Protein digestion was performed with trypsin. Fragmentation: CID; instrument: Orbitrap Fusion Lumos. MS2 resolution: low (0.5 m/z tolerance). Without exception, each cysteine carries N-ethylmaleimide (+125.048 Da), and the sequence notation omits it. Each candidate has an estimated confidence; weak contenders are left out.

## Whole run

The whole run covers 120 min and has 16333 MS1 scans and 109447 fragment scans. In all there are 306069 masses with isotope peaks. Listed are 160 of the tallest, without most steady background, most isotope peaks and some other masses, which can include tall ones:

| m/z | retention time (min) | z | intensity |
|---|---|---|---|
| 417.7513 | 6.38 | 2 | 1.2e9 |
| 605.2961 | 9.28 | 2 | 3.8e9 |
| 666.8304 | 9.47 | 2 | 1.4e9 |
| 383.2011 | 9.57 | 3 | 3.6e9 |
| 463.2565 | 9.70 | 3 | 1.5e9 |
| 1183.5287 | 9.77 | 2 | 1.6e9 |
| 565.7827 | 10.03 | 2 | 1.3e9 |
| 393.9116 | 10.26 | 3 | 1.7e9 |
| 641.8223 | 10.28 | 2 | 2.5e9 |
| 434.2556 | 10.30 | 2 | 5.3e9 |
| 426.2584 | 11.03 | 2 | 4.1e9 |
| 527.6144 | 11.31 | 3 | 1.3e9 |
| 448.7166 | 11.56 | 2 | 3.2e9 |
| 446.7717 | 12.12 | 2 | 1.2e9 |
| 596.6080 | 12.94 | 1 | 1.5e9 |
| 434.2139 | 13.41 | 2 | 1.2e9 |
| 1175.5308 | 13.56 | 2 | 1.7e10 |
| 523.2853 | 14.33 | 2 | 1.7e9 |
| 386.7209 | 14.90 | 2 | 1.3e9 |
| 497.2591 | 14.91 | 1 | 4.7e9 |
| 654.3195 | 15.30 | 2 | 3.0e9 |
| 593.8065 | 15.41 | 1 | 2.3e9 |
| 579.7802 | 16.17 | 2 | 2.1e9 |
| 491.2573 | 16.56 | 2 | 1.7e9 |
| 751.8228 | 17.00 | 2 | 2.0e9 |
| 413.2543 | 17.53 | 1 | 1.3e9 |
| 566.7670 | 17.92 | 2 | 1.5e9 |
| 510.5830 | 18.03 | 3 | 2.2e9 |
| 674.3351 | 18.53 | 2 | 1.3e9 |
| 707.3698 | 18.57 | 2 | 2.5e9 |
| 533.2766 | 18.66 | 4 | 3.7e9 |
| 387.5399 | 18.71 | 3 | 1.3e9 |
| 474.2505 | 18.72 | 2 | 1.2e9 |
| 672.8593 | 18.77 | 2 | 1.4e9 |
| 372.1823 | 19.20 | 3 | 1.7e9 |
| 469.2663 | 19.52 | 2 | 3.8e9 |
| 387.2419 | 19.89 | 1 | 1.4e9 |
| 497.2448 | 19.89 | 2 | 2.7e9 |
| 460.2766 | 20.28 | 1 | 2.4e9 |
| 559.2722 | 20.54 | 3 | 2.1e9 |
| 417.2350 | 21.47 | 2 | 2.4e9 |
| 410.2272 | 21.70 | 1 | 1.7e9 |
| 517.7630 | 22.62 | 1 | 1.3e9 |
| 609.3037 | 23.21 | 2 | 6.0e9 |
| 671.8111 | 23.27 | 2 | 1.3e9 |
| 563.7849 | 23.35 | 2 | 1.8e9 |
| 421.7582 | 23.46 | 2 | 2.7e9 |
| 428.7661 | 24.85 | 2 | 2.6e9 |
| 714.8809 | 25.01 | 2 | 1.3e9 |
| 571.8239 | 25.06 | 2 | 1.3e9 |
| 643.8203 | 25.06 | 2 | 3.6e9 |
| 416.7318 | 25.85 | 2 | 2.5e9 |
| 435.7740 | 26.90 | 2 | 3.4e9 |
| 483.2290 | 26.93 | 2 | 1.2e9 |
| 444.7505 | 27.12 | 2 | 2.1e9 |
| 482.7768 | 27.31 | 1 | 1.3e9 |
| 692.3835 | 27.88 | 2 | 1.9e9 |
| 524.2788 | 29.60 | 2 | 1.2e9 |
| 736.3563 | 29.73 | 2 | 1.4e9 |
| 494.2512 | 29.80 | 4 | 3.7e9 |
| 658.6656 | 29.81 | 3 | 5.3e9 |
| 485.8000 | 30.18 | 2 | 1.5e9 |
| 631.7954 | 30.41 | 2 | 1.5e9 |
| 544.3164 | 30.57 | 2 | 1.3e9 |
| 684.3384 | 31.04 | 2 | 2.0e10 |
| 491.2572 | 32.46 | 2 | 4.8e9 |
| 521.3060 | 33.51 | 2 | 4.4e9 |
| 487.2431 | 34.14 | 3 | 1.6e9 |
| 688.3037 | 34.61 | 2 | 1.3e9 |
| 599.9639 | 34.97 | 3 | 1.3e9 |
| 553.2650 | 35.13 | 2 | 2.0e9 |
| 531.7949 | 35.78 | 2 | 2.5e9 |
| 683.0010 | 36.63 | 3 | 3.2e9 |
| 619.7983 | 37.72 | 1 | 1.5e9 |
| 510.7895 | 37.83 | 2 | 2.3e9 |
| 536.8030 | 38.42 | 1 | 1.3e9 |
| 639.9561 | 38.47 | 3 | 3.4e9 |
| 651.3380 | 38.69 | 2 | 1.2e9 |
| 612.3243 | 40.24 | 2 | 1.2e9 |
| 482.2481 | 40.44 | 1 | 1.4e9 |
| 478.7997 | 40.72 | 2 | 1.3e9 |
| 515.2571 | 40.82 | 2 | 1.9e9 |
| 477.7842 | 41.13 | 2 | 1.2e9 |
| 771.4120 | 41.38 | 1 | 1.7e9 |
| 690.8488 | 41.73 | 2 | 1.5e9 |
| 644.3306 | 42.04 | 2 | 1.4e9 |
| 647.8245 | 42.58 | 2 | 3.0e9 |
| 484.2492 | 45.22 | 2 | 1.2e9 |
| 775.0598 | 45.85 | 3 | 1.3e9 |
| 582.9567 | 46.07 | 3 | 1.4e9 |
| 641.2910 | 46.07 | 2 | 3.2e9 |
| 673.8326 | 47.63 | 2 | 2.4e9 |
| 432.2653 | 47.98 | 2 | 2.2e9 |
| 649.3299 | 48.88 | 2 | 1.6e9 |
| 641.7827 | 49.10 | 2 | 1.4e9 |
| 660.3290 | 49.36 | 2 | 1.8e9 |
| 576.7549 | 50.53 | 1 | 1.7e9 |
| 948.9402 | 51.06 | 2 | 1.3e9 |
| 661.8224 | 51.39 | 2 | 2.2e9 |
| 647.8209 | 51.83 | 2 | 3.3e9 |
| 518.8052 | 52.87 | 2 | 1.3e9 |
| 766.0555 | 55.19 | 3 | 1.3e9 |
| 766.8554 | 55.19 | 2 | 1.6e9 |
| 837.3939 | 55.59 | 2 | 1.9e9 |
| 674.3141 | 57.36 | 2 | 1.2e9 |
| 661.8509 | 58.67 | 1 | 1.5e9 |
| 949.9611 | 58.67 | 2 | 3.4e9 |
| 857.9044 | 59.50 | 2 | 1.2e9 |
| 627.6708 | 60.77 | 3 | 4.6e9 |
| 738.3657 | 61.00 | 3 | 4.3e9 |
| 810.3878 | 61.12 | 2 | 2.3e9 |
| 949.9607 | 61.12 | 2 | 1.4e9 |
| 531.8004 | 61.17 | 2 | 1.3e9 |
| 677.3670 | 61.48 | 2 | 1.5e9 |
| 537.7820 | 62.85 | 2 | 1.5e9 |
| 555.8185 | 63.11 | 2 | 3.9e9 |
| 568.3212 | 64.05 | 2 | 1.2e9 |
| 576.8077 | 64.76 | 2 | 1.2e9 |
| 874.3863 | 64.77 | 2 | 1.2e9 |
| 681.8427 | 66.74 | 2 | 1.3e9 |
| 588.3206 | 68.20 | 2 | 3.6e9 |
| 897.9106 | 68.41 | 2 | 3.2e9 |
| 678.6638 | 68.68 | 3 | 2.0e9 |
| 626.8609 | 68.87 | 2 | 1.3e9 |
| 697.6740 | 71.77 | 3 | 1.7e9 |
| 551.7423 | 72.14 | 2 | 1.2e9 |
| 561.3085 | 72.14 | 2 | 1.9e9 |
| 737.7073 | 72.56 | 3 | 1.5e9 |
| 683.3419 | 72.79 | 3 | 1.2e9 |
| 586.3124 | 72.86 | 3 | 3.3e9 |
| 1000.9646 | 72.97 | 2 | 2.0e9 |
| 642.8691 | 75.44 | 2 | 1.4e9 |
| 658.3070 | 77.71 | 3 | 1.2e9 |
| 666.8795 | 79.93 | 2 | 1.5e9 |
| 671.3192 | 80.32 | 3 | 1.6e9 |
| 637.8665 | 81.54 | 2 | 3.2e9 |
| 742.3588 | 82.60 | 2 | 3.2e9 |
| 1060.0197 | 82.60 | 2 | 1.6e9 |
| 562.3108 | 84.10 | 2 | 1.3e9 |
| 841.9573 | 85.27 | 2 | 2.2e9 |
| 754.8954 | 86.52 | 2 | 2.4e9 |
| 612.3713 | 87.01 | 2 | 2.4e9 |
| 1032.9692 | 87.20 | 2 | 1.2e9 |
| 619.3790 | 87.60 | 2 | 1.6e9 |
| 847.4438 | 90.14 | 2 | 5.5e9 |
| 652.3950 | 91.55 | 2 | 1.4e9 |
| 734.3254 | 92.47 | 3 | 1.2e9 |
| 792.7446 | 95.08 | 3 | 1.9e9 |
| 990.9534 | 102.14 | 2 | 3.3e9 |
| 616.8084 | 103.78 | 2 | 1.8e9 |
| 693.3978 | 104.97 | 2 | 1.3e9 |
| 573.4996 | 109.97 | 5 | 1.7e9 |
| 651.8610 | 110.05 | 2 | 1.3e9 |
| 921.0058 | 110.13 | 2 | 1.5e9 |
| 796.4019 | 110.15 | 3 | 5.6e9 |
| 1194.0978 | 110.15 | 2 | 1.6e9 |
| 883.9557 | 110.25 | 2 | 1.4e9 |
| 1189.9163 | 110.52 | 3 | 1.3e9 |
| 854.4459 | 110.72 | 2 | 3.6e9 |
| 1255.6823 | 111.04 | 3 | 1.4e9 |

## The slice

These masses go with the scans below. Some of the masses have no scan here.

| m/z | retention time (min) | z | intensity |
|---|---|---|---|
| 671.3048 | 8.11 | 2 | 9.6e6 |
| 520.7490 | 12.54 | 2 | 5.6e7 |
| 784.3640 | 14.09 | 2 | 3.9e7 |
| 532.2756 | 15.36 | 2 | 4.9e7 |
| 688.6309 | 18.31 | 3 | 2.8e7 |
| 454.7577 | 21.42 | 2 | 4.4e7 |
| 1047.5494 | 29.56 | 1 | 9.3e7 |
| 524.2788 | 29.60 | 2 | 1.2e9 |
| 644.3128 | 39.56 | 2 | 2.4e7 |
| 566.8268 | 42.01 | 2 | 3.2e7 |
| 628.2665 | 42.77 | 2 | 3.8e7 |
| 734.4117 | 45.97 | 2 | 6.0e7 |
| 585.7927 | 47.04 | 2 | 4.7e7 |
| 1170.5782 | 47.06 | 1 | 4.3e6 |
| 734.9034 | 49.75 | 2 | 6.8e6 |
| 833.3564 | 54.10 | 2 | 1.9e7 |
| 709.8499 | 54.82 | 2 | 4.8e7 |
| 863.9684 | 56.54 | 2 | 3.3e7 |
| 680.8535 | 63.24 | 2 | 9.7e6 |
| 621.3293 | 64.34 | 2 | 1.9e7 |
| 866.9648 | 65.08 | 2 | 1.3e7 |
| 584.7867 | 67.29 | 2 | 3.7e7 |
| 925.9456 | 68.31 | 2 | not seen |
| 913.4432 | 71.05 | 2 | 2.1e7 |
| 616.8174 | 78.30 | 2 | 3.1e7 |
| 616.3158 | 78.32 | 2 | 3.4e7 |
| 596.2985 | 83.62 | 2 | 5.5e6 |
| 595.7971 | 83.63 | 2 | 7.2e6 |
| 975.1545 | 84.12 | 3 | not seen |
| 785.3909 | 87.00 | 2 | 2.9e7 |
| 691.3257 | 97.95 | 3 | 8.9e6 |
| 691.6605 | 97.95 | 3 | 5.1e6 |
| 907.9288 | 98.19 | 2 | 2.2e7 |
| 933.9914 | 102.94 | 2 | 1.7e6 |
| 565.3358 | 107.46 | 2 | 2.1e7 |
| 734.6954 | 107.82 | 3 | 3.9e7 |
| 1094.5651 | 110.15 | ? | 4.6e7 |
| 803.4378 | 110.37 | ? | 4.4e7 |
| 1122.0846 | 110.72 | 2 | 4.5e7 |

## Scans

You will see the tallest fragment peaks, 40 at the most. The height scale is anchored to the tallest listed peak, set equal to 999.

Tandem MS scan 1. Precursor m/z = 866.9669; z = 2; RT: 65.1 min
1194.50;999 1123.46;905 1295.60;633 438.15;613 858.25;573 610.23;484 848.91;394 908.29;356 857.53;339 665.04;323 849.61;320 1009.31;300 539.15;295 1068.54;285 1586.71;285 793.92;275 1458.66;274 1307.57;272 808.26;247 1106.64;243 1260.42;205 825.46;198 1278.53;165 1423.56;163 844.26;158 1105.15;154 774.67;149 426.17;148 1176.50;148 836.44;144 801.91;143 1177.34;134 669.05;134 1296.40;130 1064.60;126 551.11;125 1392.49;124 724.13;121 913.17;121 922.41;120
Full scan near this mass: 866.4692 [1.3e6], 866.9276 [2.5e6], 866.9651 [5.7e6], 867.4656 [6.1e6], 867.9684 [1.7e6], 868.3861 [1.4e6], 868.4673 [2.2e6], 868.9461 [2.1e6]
Peak labels:
* 438.15 = y3 +YQK
* 551.11 = y4 +L
* 665.04 = y5 +N
* 908.29 = y7 +NE
* 1009.31 = y8 +T
* 1123.46 = y9 +N
* 1194.50 = y10 +A
* 1307.57 = y11 +L
* 774.67 = y13²⁺ +QL
* 426.17 = b4
* 539.15 = b5 +L
* 610.23 = b6 +A
* 724.13 = b7 +N
* 825.46 = b8 +T
* 1068.54 = b10 +NE
* 1295.60 = b12 +NL
* 1458.66 = b13 +Y
* 1586.71 = b14 +Q
* 1176.50 = y10-H2O
* 808.26 = b8-NH3
* 922.41 = b9-NH3
* 1278.53 = b12-NH3
* 858.25 = precursor-H2O²⁺
* 1177.34 = y10-H2O iso1
Candidates, best first:
1. ALQLLANTNENLYQK (99%)

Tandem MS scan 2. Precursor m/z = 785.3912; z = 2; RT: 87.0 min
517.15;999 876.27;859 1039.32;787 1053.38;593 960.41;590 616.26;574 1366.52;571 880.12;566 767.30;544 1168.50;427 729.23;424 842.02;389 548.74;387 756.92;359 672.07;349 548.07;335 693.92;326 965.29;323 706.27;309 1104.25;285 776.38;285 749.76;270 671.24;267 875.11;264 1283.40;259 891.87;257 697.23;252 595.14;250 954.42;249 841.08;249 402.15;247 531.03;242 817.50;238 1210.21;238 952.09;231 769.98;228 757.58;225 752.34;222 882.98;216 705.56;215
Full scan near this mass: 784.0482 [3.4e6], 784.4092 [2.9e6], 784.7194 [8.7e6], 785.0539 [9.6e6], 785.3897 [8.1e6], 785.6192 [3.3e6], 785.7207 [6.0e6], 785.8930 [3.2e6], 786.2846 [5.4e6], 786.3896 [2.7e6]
Peak labels:
* 517.15 = y5
* 616.26 = y6 +V
* 729.23 = y7 +L
* 876.27 = y8 +F
* 1039.32 = y9 +Y
* 1168.50 = y10 +E
* 1283.40 = y11 +D
* 706.27 = y12²⁺ +Q
* 749.76 = y13²⁺ +S
* 531.03 = b5
* 693.92 = b6 +Y
* 841.08 = b7 +F
* 954.42 = b8 +L
* 1053.38 = b9 +V
* 1366.52 = b12 +DVV
* 697.23 = y12-H2O²⁺
* 402.15 = y4 or b4
* 776.38 = precursor-H2O²⁺
Candidates, best first:
1. ASQDEYFLVDVVGK (99%)

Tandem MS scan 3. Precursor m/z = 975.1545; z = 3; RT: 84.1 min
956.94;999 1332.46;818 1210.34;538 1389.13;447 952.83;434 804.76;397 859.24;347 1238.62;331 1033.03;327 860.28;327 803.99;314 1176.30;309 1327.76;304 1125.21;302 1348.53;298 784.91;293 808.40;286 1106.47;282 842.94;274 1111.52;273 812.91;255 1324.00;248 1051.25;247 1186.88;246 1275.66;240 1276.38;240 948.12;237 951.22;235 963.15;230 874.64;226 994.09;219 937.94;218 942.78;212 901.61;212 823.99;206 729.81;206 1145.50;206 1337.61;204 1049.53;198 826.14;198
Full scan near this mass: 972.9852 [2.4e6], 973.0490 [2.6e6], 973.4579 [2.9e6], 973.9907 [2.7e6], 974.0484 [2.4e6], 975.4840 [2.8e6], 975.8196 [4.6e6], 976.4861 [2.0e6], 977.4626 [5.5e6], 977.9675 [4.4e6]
Peak labels:
* 859.24 = y8
* 1111.52 = y10 +HD
* 1327.76 = y12 +SE
* 729.81 = y13²⁺ +M
* 956.94 = y17²⁺
* 1348.53 = y24²⁺
* 1238.62 = b11
* 1337.61 = b12 +V
* 1033.03 = b18²⁺
* 1176.30 = b21²⁺ +GND
* 1276.38 = b23²⁺ +SI
* 1332.46 = b24²⁺ +L
* 1389.13 = b25²⁺ +I
Candidates, best first:
1. NIPTGRDEEIIVQMSEHDGNDSILIK (98%)

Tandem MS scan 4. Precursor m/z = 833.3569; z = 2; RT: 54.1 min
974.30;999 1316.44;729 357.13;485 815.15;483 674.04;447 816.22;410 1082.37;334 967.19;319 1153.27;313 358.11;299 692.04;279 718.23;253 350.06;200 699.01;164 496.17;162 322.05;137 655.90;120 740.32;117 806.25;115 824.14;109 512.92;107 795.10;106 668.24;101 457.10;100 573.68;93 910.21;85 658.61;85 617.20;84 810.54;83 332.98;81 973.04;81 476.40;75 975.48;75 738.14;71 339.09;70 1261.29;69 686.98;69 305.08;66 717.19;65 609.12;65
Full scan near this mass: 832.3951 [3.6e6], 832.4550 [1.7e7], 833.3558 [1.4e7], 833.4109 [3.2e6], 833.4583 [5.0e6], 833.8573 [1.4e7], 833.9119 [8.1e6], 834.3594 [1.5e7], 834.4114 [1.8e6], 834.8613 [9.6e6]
Peak labels: no ion series assigned
Candidates, best first: unidentified

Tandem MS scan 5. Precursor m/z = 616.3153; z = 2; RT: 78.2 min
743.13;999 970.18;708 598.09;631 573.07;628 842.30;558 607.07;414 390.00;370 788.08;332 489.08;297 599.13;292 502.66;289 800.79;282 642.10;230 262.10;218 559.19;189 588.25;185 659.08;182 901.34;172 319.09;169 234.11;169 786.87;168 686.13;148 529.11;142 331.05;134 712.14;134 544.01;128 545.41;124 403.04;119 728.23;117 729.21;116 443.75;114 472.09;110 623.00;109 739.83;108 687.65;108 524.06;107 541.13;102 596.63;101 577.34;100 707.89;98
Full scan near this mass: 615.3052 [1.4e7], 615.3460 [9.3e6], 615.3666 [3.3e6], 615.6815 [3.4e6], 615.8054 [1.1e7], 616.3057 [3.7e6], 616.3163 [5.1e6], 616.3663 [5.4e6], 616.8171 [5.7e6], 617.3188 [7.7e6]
Peak labels:
* 403.04 = y2 +CR
* 573.07 = y4 +GL
* 686.13 = y5 +I
* 743.13 = y6 +G
* 842.30 = y7 +V
* 970.18 = y9 +GA
* 559.19 = y10²⁺ +F
* 262.10 = b2 +NF
* 319.09 = b3 +G
* 390.00 = b4 +A
* 489.08 = b5 +V
* 659.08 = b7 +GI
* 472.09 = b5-NH3
* 529.11 = b6-NH3
* 642.10 = b7-NH3
* 234.11 = a2
* 607.07 = precursor-H2O²⁺
Candidates, best first:
1. NFGAVGIGLCR (99%)

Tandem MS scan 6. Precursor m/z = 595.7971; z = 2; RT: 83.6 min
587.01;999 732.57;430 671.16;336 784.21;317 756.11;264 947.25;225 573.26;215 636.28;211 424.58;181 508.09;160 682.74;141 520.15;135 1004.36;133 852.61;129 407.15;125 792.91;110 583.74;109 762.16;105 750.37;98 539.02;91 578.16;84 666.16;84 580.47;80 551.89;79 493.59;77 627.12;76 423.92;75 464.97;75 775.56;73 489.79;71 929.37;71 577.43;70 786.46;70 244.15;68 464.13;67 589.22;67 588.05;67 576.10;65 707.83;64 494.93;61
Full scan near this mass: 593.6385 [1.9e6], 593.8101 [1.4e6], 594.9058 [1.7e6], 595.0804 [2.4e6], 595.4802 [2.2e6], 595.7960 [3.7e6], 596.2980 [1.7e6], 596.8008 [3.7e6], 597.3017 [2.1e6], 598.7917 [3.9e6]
Peak labels:
* 508.09 = y4
* 671.16 = y5 +Y
* 784.21 = y6 +L
* 947.25 = y7 +Y
* 1004.36 = y8 +G
* 407.15 = b3 +WGY
* 520.15 = b4 +L
* 493.59 = y8-H2O²⁺
* 587.01 = precursor-H2O²⁺
Candidates, best first:
1. WGYLYFVDK (99%)

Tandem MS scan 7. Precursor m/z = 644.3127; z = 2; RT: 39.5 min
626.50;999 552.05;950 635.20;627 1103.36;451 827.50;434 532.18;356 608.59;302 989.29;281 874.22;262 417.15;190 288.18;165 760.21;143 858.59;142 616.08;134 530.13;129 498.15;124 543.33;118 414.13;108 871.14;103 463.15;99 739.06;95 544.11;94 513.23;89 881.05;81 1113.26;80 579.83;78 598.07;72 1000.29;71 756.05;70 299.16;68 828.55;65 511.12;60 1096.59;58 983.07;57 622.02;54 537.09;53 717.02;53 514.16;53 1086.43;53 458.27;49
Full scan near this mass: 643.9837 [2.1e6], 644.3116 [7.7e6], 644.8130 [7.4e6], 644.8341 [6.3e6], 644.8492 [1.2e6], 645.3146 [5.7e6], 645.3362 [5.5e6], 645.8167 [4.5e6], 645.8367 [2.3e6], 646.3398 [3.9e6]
Peak labels:
* 288.18 = y2 +LR
* 417.15 = y3 +E
* 532.18 = y4 +D
* 760.21 = y6 +DL
* 874.22 = y7 +N
* 989.29 = y8 +D
* 1103.36 = y9 +N
* 552.05 = y9²⁺
* 608.59 = y10²⁺ +L
* 299.16 = b3 +ALN
* 414.13 = b4 +D
* 756.05 = b7 +NDL
* 871.14 = b8 +D
* 1000.29 = b9 +E
* 1113.26 = b10 +L
* 1086.43 = y9-NH3
* 543.33 = y9-H2O²⁺
* 511.12 = b5-NH3
* 739.06 = b7-NH3
* 983.07 = b9-NH3
* 635.20 = precursor-H2O²⁺
Candidates, best first:
1. ALNDNDLDELR (99%)

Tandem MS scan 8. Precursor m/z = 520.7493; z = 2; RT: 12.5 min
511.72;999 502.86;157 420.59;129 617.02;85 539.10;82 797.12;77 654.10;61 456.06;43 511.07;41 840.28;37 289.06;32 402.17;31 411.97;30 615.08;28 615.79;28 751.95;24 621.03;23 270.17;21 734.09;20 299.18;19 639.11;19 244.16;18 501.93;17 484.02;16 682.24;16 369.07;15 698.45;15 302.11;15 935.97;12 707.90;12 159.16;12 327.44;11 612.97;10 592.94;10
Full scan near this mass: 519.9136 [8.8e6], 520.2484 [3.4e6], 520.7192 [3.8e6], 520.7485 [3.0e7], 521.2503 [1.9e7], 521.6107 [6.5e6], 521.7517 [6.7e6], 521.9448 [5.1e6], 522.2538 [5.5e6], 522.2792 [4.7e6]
Peak labels:
* 289.06 = y2 +NR
* 402.17 = y3 +L
* 539.10 = y4 +H
* 270.17 = y4²⁺
* 654.10 = y5 +D
* 840.28 = y6 +W
* 420.59 = y6²⁺
* 456.06 = y7²⁺ +A
* 639.11 = b5
* 751.95 = b6 +L
* 621.03 = b5-H2O
* 511.72 = precursor-H2O²⁺
Candidates, best first:
1. EAWDHLNR (99%)

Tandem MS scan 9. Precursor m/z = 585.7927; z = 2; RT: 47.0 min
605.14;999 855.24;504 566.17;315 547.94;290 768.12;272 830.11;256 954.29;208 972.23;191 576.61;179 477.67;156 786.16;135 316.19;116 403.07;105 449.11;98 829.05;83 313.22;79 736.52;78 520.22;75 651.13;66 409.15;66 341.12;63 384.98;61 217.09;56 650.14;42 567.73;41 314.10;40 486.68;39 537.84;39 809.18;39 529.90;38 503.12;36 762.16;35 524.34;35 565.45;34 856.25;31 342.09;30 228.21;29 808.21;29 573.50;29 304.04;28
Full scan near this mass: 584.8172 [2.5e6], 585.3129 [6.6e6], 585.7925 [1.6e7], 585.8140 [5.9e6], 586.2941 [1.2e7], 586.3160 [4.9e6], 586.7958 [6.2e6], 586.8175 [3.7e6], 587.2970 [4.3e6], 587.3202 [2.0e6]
Peak labels:
* 409.15 = y3 +SFR
* 605.14 = y5 +PV
* 768.12 = y6 +Y
* 855.24 = y7 +S
* 954.29 = y8 +V
* 477.67 = y8²⁺
* 217.09 = b2 +TD
* 316.19 = b3 +V
* 403.07 = b4 +S
* 566.17 = b5 +Y
* 762.16 = b7 +PV
* 304.04 = y2-H2O
* 384.98 = b4-H2O
* 547.94 = b5-H2O
* 576.61 = precursor-H2O²⁺
* 856.25 = y7 iso1
Candidates, best first:
1. TDVSYPVSFR (99%)

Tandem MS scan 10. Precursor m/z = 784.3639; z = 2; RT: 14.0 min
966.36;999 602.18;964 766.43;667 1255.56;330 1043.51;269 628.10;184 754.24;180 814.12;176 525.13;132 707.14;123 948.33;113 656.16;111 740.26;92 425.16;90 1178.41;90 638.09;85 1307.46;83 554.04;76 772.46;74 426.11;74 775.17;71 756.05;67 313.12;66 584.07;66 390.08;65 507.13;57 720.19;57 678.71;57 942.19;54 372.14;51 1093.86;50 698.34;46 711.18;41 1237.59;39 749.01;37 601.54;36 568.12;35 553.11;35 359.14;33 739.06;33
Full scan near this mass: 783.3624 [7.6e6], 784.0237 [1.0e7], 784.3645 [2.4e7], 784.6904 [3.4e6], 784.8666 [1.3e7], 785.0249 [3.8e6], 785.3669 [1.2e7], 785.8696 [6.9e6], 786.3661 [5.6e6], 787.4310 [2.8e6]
Peak labels:
* 390.08 = y3 +ENK
* 602.18 = y5 +PD
* 814.12 = y7 +PD
* 1043.51 = y9 +TK
* 1255.56 = y11 +PD
* 628.10 = y11²⁺
* 678.71 = y12²⁺ +T
* 707.14 = y13²⁺ +G
* 756.05 = y14²⁺ +P
* 313.12 = b4
* 525.13 = b6 +PD
* 754.24 = b8 +TK
* 966.36 = b10 +PD
* 1178.41 = b12 +PD
* 1307.46 = b13 +E
* 711.18 = b14²⁺ +N
* 372.14 = y3-H2O
* 1237.59 = y11-H2O
* 698.34 = y13-H2O²⁺
* 507.13 = b6-H2O
* 948.33 = b10-H2O
* 775.17 = precursor-H2O²⁺
Candidates, best first:
1. GPGTPDTKPDPDENK (99%)

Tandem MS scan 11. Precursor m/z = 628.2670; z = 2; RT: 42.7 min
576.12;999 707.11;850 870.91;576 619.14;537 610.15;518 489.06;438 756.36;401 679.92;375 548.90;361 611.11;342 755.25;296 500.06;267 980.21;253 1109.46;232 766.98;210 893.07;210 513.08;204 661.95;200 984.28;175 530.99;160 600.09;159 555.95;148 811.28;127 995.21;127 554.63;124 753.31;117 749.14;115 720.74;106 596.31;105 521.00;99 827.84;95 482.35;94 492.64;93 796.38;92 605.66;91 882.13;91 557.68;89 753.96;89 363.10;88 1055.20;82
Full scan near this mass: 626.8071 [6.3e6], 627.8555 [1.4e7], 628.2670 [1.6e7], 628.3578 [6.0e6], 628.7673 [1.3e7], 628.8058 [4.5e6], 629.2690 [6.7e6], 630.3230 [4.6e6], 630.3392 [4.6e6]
Peak labels:
* 489.06 = y4
* 576.12 = y5 +S
* 707.11 = y6 +M
* 893.07 = y7 +W
* 980.21 = y8 +S
* 555.95 = y9²⁺ +M
* 363.10 = b4
* 548.90 = b5 +W
* 679.92 = b6 +M
* 766.98 = b7 +S
* 530.99 = b5-H2O
* 661.95 = b6-H2O
* 749.14 = b7-H2O
* 619.14 = precursor-H2O²⁺
Candidates, best first:
1. GSMSWMSPNMK (99%)

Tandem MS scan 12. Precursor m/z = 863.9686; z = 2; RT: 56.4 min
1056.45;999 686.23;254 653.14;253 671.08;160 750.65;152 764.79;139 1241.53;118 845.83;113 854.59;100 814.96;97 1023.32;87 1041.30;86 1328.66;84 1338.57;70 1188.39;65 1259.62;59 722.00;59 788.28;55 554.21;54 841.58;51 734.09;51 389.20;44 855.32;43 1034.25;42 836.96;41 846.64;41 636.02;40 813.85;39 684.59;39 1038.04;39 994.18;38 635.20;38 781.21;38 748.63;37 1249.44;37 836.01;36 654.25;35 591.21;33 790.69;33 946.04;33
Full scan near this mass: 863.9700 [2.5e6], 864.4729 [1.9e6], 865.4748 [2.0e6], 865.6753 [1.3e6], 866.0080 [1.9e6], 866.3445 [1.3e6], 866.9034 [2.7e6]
Peak labels:
* 389.20 = y3 +TLR
* 686.23 = y6 +PSI
* 1056.45 = y10
* 1241.53 = y12 +GQ
* 1328.66 = y13 +S
* 764.79 = y15²⁺ +TV
* 671.08 = b7
* 1041.30 = b11
* 1338.57 = b14 +PSI
* 653.14 = b7-H2O
* 1023.32 = b11-H2O
* 854.59 = precursor-H2O²⁺
Candidates, best first:
1. VVTVSGQPGSEPSITLR (90%)

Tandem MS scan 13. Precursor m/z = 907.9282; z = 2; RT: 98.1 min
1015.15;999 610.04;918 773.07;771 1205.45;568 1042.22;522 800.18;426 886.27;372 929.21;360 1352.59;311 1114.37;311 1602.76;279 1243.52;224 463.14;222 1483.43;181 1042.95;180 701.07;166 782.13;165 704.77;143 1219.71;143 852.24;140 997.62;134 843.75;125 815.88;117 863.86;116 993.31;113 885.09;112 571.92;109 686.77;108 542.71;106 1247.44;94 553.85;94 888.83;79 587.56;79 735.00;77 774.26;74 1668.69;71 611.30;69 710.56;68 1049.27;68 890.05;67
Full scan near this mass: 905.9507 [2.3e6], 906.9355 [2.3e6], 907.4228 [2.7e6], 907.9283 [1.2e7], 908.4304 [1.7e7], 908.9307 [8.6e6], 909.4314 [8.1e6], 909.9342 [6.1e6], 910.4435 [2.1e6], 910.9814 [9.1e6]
Peak labels:
* 463.14 = y4
* 610.04 = y5 +F
* 773.07 = y6 +Y
* 886.27 = y7 +L
* 1015.15 = y8 +E
* 1114.37 = y9 +V
* 1243.52 = y10 +E
* 686.77 = y11²⁺ +E
* 1602.76 = y13 +DD
* 571.92 = b5
* 701.07 = b6 +E
* 800.18 = b7 +V
* 929.21 = b8 +E
* 1042.22 = b9 +L
* 1205.45 = b10 +Y
* 1352.59 = b11 +F
* 1483.43 = b12 +M
* 1668.69 = b14 +NA
* 553.85 = b5-H2O
* 782.13 = b7-H2O
* 774.26 = y6 iso1
Candidates, best first:
1. VIDDEEVELYFMNAK (99%)

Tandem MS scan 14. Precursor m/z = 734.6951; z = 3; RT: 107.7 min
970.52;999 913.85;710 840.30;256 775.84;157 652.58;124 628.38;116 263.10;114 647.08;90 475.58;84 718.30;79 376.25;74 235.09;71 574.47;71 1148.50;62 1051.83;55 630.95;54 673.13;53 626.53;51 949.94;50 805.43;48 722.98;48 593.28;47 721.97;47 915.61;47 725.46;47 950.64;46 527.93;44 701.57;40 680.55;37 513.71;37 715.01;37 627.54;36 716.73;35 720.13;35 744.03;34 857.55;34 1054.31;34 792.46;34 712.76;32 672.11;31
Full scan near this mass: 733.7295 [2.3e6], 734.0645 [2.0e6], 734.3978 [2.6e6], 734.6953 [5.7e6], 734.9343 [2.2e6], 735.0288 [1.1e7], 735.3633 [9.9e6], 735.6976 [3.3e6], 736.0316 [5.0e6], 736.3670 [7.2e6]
Peak labels:
* 593.28 = y5
* 950.64 = y8 +PEM
* 475.58 = y8²⁺
* 1148.50 = y10 +PT
* 718.30 = y12²⁺ +MR
* 775.84 = y13²⁺ +D
* 913.85 = y15²⁺ +FE
* 970.52 = y16²⁺ +L
* 263.10 = b2 +VY
* 376.25 = b3 +L
* 1054.31 = b8
* 527.93 = b8²⁺
* 805.43 = b13²⁺
* 235.09 = a2
* 652.58 = b5 or y11²⁺
Candidates, best first:
1. VYLFEDMRPTPEMSFAIR (99%)

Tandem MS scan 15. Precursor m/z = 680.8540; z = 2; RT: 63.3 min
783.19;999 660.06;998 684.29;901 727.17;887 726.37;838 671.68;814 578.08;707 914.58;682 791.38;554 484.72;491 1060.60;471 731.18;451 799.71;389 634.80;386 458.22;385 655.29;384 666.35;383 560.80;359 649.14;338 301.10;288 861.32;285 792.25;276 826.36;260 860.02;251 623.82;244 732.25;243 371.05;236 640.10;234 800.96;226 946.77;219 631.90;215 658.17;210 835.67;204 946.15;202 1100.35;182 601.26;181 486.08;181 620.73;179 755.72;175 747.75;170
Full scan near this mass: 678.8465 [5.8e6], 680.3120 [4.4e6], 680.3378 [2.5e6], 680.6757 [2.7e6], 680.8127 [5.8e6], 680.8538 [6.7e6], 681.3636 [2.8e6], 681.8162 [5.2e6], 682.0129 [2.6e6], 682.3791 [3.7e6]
Peak labels: no ion series assigned
Candidates, best first: unidentified

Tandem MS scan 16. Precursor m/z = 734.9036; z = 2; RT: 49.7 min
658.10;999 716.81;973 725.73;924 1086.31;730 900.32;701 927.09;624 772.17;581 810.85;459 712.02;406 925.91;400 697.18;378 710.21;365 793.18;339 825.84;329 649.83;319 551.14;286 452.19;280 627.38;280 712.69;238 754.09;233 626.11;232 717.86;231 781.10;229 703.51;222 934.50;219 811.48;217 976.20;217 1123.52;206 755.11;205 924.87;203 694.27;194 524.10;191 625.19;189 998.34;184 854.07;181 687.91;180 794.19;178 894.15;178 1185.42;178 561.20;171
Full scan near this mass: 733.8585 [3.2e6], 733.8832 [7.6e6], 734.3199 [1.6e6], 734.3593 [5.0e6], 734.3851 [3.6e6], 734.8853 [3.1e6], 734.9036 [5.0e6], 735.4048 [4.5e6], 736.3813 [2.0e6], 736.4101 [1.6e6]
Peak labels:
* 561.20 = y5
* 658.10 = y6 +P
* 772.17 = y7 +N
* 900.32 = y8 +Q
* 1086.31 = y10 +SV
* 1185.42 = y11 +V
* 649.83 = y12²⁺ +I
* 697.18 = b7
* 452.19 = b5-H2O
* 551.14 = b6-H2O
* 725.73 = precursor-H2O²⁺
Candidates, best first:
1. VAIVSVQNPN[Deamidated]GLEK (90%)

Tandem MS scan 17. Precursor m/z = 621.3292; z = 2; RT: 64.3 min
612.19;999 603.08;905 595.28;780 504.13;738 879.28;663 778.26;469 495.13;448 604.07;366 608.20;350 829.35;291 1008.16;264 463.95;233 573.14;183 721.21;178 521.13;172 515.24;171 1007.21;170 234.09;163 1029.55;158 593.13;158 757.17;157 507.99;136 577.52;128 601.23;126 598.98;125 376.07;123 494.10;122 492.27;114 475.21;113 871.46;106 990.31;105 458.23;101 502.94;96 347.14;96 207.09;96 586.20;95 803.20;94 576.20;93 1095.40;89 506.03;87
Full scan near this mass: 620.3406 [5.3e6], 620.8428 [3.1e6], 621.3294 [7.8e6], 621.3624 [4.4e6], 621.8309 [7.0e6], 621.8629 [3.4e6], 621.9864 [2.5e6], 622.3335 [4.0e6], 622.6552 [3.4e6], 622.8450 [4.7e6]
Peak labels:
* 234.09 = y2 +SK
* 347.14 = y3 +I
* 494.10 = y4 +F
* 608.20 = y5 +N
* 721.21 = y6 +L
* 778.26 = y7 +G
* 879.28 = y8 +T
* 1007.21 = y9 +Q
* 504.13 = y9²⁺
* 577.52 = y10²⁺ +F
* 463.95 = b4
* 521.13 = b5 +G
* 1008.16 = b9
* 1095.40 = b10 +S
* 502.94 = b5-H2O
* 207.09 = a2
* 990.31 = b9-H2O or y9-NH3
* 612.19 = precursor-H2O²⁺
Candidates, best first:
1. SFQTGLNFISK (99%)

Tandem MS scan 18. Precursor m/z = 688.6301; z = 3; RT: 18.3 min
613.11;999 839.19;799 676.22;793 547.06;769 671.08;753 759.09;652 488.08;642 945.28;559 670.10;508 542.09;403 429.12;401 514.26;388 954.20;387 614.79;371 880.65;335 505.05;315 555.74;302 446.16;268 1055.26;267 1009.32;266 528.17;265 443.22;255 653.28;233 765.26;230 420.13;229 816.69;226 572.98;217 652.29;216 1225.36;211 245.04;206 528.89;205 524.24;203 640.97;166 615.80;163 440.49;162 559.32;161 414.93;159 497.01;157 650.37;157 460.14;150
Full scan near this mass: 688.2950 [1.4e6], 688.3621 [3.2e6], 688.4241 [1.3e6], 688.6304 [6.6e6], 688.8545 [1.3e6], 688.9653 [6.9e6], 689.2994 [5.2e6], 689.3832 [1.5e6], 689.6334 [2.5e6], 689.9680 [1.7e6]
Peak labels:
* 547.06 = y4
* 676.22 = y5 +E
* 839.19 = y6 +Y
* 420.13 = y6²⁺
* 954.20 = y7 +D
* 1055.26 = y8 +T
* 528.17 = y8²⁺
* 650.37 = y10²⁺ +DE
* 652.29 = b6
* 765.26 = b7 +I
* 440.49 = b8²⁺ +D
* 1009.32 = b9 +E
* 505.05 = b9²⁺
* 555.74 = b10²⁺ +T
* 1225.36 = b11 +D
* 613.11 = b11²⁺
* 759.09 = b13²⁺ +YE
* 816.69 = b14²⁺ +D
* 880.65 = b15²⁺ +Q
* 945.28 = b16²⁺ +E
Candidates, best first:
1. IAHDTNIDETDYEDQER (99%)

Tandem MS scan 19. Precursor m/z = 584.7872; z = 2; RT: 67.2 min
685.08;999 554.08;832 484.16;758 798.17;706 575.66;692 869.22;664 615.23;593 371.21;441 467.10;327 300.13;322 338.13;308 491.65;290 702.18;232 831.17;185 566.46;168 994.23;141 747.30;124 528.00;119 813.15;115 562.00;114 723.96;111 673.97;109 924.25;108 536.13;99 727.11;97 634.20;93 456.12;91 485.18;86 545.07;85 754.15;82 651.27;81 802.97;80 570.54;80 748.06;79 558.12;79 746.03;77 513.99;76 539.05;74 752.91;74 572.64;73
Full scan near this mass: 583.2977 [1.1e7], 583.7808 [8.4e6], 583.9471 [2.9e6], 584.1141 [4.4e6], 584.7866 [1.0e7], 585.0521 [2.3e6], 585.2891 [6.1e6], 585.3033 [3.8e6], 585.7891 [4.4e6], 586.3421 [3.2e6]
Peak labels:
* 338.13 = y2 +YR
* 467.10 = y3 +E
* 554.08 = y4 +S
* 685.08 = y5 +M
* 798.17 = y6 +L
* 869.22 = y7 +A
* 491.65 = y8²⁺ +L
* 300.13 = b3 +DAL
* 371.21 = b4 +A
* 484.16 = b5 +L
* 615.23 = b6 +M
* 702.18 = b7 +S
* 831.17 = b8 +E
* 994.23 = b9 +Y
* 536.13 = y4-H2O
* 813.15 = b8-H2O
* 456.12 = a5
* 575.66 = precursor-H2O²⁺
* 485.18 = b5 iso1
Candidates, best first:
1. DALALMSEYR (99%)

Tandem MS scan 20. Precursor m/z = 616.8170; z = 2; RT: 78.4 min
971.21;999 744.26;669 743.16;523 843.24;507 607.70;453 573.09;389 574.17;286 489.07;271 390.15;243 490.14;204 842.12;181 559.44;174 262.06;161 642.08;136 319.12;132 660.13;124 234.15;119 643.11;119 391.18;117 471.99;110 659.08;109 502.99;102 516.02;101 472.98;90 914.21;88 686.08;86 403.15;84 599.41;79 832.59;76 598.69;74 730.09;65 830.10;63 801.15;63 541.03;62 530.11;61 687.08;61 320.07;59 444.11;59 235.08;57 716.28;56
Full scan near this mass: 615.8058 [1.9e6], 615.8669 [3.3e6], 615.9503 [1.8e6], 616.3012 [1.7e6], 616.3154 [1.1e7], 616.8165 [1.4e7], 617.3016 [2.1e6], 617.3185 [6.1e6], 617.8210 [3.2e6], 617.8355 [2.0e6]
Peak labels:
* 403.15 = y2 +CR
* 516.02 = y3 +L
* 573.09 = y4 +G
* 686.08 = y5 +I
* 743.16 = y6 +G
* 842.12 = y7 +V
* 559.44 = y10²⁺ +FGA
* 262.06 = b2 +NF
* 319.12 = b3 +G
* 390.15 = b4 +A
* 489.07 = b5 +V
* 659.08 = b7 +GI
* 716.28 = b8 +G
* 471.99 = b5-NH3
* 642.08 = b7-NH3
* 801.15 = a9
Candidates, best first:
1. NFGAVGIGLCR with an M+1 precursor (99%)

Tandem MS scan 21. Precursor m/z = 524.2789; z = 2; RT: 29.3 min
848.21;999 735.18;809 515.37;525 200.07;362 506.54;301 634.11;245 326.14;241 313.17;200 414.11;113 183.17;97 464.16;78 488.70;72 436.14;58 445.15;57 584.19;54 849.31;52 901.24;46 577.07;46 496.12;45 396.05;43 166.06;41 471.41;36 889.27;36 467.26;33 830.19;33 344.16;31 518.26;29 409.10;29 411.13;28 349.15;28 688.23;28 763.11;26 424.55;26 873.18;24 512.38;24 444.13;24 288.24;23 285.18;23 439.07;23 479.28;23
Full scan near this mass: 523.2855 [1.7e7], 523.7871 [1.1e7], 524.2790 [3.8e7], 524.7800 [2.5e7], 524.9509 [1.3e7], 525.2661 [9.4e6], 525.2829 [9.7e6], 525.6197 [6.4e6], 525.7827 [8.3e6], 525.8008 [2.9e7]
Peak labels:
* 349.15 = y3 +MAK
* 464.16 = y4 +D
* 577.07 = y5 +L
* 634.11 = y6 +G
* 735.18 = y7 +T
* 848.21 = y8 +I
* 424.55 = y8²⁺
* 488.70 = y9²⁺ +Q
* 313.17 = b3 +AQI
* 414.11 = b4 +T
* 584.19 = b6 +GL
* 901.24 = b9 +DMA
* 183.17 = b2-NH3
* 396.05 = b4-H2O
* 285.18 = a3
* 200.07 = b2 or y2-H2O
* 515.37 = precursor-H2O²⁺
* 849.31 = y8 iso1
Candidates, best first:
1. AQITGLDMAK (99%)

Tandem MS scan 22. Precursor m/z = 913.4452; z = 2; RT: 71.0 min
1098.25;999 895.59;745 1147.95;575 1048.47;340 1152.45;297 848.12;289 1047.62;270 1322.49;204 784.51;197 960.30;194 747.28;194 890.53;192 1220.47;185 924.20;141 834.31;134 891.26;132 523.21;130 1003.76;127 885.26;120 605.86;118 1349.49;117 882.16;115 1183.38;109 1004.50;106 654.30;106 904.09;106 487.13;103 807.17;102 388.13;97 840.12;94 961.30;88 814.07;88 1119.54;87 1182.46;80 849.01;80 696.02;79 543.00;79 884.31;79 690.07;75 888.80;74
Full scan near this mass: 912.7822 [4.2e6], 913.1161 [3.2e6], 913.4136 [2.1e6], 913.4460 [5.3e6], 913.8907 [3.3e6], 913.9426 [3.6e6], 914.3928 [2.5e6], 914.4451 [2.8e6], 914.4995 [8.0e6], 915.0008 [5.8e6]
Peak labels:
* 388.13 = y4
* 487.13 = y5 +V
* 747.28 = y7 +ME
* 1048.47 = y10 +SLT
* 1119.54 = y11 +A
* 1220.47 = y12 +T
* 1349.49 = y13 +E
* 834.31 = y16²⁺ +GNF
* 605.86 = b6
* 690.07 = b7-NH3
* 960.30 = b10-H2O
* 1322.49 = b13-NH3
* 848.12 = y8 or b9-NH3
* 904.09 = precursor-H2O²⁺
Candidates, best first:
1. ASGNFETASLTMEVGGVR (90%)

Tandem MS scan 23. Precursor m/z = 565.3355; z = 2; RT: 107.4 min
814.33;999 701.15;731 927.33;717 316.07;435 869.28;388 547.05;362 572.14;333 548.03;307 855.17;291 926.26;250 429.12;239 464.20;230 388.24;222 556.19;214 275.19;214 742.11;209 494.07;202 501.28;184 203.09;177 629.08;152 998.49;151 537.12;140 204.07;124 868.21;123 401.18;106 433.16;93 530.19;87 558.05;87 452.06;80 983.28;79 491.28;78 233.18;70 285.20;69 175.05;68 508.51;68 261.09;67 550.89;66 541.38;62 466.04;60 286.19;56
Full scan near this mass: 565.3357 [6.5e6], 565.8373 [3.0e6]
Peak labels:
* 275.19 = y3 +AGK
* 388.24 = y4 +L
* 501.28 = y5 +I
* 572.14 = y6 +A
* 701.15 = y7 +E
* 814.33 = y8 +L
* 927.33 = y9 +I
* 464.20 = y9²⁺
* 998.49 = y10 +A
* 203.09 = b2 +MA
* 316.07 = b3 +I
* 429.12 = b4 +L
* 558.05 = b5 +E
* 629.08 = b6 +A
* 742.11 = b7 +I
* 855.17 = b8 +L
* 926.26 = b9 +A
* 983.28 = b10 +G
* 175.05 = a2
* 401.18 = a4
* 530.19 = a5
* 556.19 = precursor-H2O²⁺
Candidates, best first:
1. MAILEAILAGK (99%)

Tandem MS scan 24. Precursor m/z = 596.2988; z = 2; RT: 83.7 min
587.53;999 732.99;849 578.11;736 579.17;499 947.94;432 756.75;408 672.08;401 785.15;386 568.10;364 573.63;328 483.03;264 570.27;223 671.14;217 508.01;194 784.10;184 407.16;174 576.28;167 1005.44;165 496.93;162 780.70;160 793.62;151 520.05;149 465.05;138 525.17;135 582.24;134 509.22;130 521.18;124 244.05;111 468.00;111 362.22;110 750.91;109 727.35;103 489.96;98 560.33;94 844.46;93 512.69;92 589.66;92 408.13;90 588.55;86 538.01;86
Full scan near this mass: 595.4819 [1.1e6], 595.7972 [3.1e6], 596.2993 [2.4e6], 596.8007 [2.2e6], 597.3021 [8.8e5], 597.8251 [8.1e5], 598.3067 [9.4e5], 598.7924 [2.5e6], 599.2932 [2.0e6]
Peak labels:
* 508.01 = y4
* 671.14 = y5 +Y
* 784.10 = y6 +L
* 407.16 = b3 +WGY
* 520.05 = b4 +L
* 244.05 = b2 or y2-H2O
* 587.53 = precursor-NH3²⁺
Candidates, best first:
1. WGYLYFVDK with an M+1 precursor (95%)

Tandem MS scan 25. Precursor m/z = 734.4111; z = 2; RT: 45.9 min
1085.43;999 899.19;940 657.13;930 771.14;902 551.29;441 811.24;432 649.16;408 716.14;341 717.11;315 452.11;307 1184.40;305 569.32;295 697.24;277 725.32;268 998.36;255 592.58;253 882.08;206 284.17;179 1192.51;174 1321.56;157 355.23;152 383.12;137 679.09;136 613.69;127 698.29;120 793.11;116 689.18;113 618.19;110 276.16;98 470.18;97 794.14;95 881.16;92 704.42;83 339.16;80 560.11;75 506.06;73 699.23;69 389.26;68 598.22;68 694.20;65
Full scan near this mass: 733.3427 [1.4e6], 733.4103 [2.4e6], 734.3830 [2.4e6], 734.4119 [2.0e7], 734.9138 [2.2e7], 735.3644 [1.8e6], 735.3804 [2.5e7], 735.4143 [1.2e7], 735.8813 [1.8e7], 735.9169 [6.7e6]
Peak labels:
* 276.16 = y2 +EK
* 389.26 = y3 +L
* 560.11 = y5 +NG
* 657.13 = y6 +P
* 771.14 = y7 +N
* 899.19 = y8 +Q
* 998.36 = y9 +V
* 1085.43 = y10 +S
* 1184.40 = y11 +V
* 592.58 = y11²⁺
* 649.16 = y12²⁺ +I
* 284.17 = b3 +VAI
* 383.12 = b4 +V
* 470.18 = b5 +S
* 569.32 = b6 +V
* 697.24 = b7 +Q
* 811.24 = b8 +N
* 1192.51 = b12
* 1321.56 = b13 +E
* 881.16 = y8-H2O
* 452.11 = b5-H2O
* 551.29 = b6-H2O
* 679.09 = b7-H2O
* 793.11 = b8-H2O
* 355.23 = a4
* 725.32 = precursor-H2O²⁺
* 698.29 = b7 iso1
Candidates, best first:
1. VAIVSVQNPNGLEK (99%)

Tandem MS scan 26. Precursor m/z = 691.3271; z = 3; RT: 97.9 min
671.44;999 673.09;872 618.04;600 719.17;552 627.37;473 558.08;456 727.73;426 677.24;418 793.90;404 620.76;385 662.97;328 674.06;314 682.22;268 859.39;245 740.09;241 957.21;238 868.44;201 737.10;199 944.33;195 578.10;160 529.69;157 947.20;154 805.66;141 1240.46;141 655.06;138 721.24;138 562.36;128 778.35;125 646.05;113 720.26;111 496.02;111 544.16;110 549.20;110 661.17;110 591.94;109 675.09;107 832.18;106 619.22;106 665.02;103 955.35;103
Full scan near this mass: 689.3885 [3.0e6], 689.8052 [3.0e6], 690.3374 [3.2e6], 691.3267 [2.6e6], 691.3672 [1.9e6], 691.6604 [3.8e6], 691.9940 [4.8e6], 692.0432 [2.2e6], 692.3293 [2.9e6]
Peak labels:
* 618.04 = y5
* 719.17 = y6 +T
* 832.18 = y7 +I
* 947.20 = y8 +D
* 558.08 = y10²⁺ +PA
* 944.33 = y15²⁺
* 957.21 = b7
* 1240.46 = b10 +PAD
* 620.76 = b10²⁺
* 677.24 = b11²⁺ +I
* 727.73 = b12²⁺ +T
* 805.66 = b14²⁺ +GV
* 549.20 = y10-H2O²⁺
* 619.22 = y5 iso1
* 720.26 = y6 iso1
Candidates, best first:
1. ALYMHCLPADITGVSCK (90%)

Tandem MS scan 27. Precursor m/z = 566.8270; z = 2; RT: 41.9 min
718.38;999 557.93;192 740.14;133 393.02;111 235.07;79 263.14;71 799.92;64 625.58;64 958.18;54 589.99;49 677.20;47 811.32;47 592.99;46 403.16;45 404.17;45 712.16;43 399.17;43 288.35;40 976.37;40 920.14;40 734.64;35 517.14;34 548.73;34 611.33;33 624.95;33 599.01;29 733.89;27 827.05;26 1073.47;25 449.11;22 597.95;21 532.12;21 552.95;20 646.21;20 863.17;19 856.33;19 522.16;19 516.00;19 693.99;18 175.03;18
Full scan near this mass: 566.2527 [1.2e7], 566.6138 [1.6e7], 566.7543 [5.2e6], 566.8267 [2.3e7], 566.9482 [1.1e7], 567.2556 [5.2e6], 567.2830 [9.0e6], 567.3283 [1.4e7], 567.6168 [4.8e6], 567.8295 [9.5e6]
Peak labels:
* 175.03 = y1 +R
* 393.02 = y3 +AF
* 976.37 = y8
* 399.17 = b3 +RLE
* 611.33 = b5 +VI
* 740.14 = b6 +E
* 811.32 = b7 +A
* 557.93 = precursor-H2O²⁺
Candidates, best first:
1. RLEVIEAFR (99%)

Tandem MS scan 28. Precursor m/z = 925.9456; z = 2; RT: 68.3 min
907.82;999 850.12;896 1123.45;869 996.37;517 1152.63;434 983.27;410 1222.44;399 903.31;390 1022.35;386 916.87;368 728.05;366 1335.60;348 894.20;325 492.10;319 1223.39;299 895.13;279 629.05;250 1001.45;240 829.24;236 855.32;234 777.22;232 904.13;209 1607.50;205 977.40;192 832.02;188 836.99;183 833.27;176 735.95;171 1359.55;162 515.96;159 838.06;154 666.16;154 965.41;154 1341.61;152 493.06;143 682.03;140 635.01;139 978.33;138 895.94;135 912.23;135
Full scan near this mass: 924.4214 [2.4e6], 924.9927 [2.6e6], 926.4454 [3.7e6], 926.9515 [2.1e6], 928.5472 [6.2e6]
Peak labels:
* 635.01 = y5
* 735.95 = y6 +T
* 850.12 = y7 +N
* 1022.35 = y9 +TA
* 1123.45 = y10 +T
* 1222.44 = y11 +V
* 1335.60 = y12 +I
* 832.02 = y15²⁺ +DIV
* 515.96 = b5
* 629.05 = b6 +I
* 728.05 = b7 +V
* 829.24 = b8 +T
* 1001.45 = b10 +TA
* 912.23 = b9-H2O
* 916.87 = precursor-H2O²⁺
* 1223.39 = y11 iso1
Candidates, best first:
1. GMDIVIVTTANTDEESR (99%)

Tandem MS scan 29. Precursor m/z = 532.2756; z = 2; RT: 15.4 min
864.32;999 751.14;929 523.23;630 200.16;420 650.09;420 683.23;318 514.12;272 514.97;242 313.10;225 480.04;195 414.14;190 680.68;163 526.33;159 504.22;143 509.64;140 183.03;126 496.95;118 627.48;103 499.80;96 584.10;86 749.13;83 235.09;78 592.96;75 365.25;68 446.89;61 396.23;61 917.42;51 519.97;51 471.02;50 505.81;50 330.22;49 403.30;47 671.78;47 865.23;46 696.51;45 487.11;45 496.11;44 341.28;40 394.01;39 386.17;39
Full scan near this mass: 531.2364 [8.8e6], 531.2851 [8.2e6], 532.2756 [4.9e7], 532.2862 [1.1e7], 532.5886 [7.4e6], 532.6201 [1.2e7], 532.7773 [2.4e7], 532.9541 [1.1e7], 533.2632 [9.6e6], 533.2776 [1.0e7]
Against scan 21, the neutral mass is about 15.99 Da heavier. Shared peaks include scan 21's b3, b4 and b6. Shifted by that mass: that scan's b9 to 917.42, y3 to 365.25, y4 to 480.04, y5 to 592.96, y6 to 650.09.
Peak labels:
* 365.25 = y3 +M[Oxidation]AK
* 480.04 = y4 +D
* 592.96 = y5 +L
* 650.09 = y6 +G
* 751.14 = y7 +T
* 864.32 = y8 +I
* 496.95 = y9²⁺ +Q
* 200.16 = b2 +AQ
* 313.10 = b3 +I
* 414.14 = b4 +T
* 471.02 = b5 +G
* 584.10 = b6 +L
* 917.42 = b9 +DM[Oxidation]A
* 183.03 = b2-NH3
* 396.23 = b4-H2O
* 386.17 = a4
* 523.23 = precursor-H2O²⁺
* 865.23 = y8 iso1
Candidates, best first:
1. AQITGLDM[Oxidation]AK (99%)

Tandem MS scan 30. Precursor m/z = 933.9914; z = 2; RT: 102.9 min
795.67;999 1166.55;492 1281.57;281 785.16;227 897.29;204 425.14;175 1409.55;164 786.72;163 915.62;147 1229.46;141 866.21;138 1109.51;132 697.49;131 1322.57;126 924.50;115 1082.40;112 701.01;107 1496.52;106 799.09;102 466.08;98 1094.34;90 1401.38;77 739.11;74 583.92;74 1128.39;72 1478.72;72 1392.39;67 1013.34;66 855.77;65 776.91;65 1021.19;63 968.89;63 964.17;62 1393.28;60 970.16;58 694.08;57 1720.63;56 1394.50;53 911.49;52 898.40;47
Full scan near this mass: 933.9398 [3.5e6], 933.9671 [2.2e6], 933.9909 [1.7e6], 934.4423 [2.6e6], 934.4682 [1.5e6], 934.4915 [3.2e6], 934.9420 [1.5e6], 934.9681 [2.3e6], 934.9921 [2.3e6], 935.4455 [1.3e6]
Peak labels:
* 739.11 = y6
* 897.29 = y8 +GT
* 1109.51 = y10 +PD
* 1166.55 = y11 +G
* 583.92 = y11²⁺
* 1281.57 = y12 +D
* 795.67 = y15²⁺ +PVL
* 701.01 = b6
* 970.16 = b9 +GPD
* 1128.39 = b11 +GT
* 1478.72 = b14 +HNV
* 786.72 = y15-H2O²⁺
* 924.50 = precursor-H2O²⁺
* 898.40 = y8 iso1
Candidates, best first:
1. YLPVLDGPDGTHNVTLR (99%)

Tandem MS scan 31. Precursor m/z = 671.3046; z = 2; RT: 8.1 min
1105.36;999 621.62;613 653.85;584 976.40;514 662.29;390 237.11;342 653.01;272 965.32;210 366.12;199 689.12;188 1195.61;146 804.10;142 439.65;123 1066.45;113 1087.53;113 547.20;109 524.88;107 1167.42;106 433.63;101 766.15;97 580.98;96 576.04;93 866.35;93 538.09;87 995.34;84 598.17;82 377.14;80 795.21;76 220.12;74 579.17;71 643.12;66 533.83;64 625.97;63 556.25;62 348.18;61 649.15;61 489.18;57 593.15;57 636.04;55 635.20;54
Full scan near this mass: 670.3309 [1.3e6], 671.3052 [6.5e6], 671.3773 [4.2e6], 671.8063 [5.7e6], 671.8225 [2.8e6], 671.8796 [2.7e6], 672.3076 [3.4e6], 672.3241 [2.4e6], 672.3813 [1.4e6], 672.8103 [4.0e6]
Peak labels:
* 576.04 = y5
* 689.12 = y6 +L
* 804.10 = y7 +D
* 976.40 = y9 +GD
* 1105.36 = y10 +E
* 621.62 = y11²⁺ +H
* 237.11 = b2 +VH
* 366.12 = b3 +E
* 538.09 = b5 +GD
* 653.01 = b6 +D
* 766.15 = b7 +L
* 1167.42 = b11
* 348.18 = b3-H2O
* 635.20 = b6-H2O
* 636.04 = b6-NH3
* 662.29 = precursor-H2O²⁺
Candidates, best first:
1. VHEGDDLTNADR (99%)

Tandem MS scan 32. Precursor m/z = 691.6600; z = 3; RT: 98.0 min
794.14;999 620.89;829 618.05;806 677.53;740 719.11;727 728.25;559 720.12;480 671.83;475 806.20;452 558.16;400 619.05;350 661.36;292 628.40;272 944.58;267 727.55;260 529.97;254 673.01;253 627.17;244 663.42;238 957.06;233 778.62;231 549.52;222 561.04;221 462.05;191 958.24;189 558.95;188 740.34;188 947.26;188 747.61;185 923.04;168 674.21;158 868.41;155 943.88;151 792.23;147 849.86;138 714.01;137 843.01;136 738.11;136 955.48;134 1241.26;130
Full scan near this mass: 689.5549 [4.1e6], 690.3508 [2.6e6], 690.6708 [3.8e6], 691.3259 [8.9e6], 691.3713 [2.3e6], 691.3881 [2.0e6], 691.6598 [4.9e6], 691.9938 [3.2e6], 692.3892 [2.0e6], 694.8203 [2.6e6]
Peak labels:
* 462.05 = y3 +SCK
* 561.04 = y4 +V
* 618.05 = y5 +G
* 719.11 = y6 +T
* 947.26 = y8 +DI
* 558.16 = y10²⁺ +PA
* 944.58 = y15²⁺
* 620.89 = b10²⁺
* 677.53 = b11²⁺ +I
* 728.25 = b12²⁺ +T
* 806.20 = b14²⁺ +GV
* 619.05 = y5 iso1
Candidates, best first:
1. ALYMHCLPADITGVSCK with an M+1 precursor (99%)

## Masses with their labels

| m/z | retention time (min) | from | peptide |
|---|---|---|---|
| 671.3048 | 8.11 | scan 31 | VHEGDDLTNADR |
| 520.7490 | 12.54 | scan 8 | EAWDHLNR |
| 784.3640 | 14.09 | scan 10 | GPGTPDTKPDPDENK |
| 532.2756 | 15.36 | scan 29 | AQITGLDM[Oxidation]AK |
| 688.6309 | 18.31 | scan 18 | IAHDTNIDETDYEDQER |
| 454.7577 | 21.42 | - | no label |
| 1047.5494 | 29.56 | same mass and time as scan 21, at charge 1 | AQITGLDMAK |
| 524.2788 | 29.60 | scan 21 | AQITGLDMAK |
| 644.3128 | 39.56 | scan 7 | ALNDNDLDELR |
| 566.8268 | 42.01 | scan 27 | RLEVIEAFR |
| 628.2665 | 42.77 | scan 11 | GSMSWMSPNMK |
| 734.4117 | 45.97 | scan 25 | VAIVSVQNPNGLEK |
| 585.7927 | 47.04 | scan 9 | TDVSYPVSFR |
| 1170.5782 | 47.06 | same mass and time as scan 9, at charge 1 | TDVSYPVSFR |
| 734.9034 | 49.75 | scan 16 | VAIVSVQNPN[Deamidated]GLEK |
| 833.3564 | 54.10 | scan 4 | no label |
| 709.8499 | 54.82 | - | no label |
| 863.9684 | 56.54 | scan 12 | VVTVSGQPGSEPSITLR |
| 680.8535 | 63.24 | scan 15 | no label |
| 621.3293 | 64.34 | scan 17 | SFQTGLNFISK |
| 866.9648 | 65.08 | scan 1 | ALQLLANTNENLYQK |
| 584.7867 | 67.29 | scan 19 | DALALMSEYR |
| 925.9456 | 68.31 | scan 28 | GMDIVIVTTANTDEESR |
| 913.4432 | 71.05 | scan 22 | ASGNFETASLTMEVGGVR |
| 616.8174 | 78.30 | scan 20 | NFGAVGIGLCR with an M+1 precursor |
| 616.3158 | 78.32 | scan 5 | NFGAVGIGLCR |
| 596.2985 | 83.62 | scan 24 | WGYLYFVDK with an M+1 precursor |
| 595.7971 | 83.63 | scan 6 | WGYLYFVDK |
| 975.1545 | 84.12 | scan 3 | NIPTGRDEEIIVQMSEHDGNDSILIK |
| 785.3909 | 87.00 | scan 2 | ASQDEYFLVDVVGK |
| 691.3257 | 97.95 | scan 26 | ALYMHCLPADITGVSCK |
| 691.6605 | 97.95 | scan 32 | ALYMHCLPADITGVSCK with an M+1 precursor |
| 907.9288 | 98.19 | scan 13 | VIDDEEVELYFMNAK |
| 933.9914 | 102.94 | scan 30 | YLPVLDGPDGTHNVTLR |
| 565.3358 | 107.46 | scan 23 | MAILEAILAGK |
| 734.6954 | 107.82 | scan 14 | VYLFEDMRPTPEMSFAIR |
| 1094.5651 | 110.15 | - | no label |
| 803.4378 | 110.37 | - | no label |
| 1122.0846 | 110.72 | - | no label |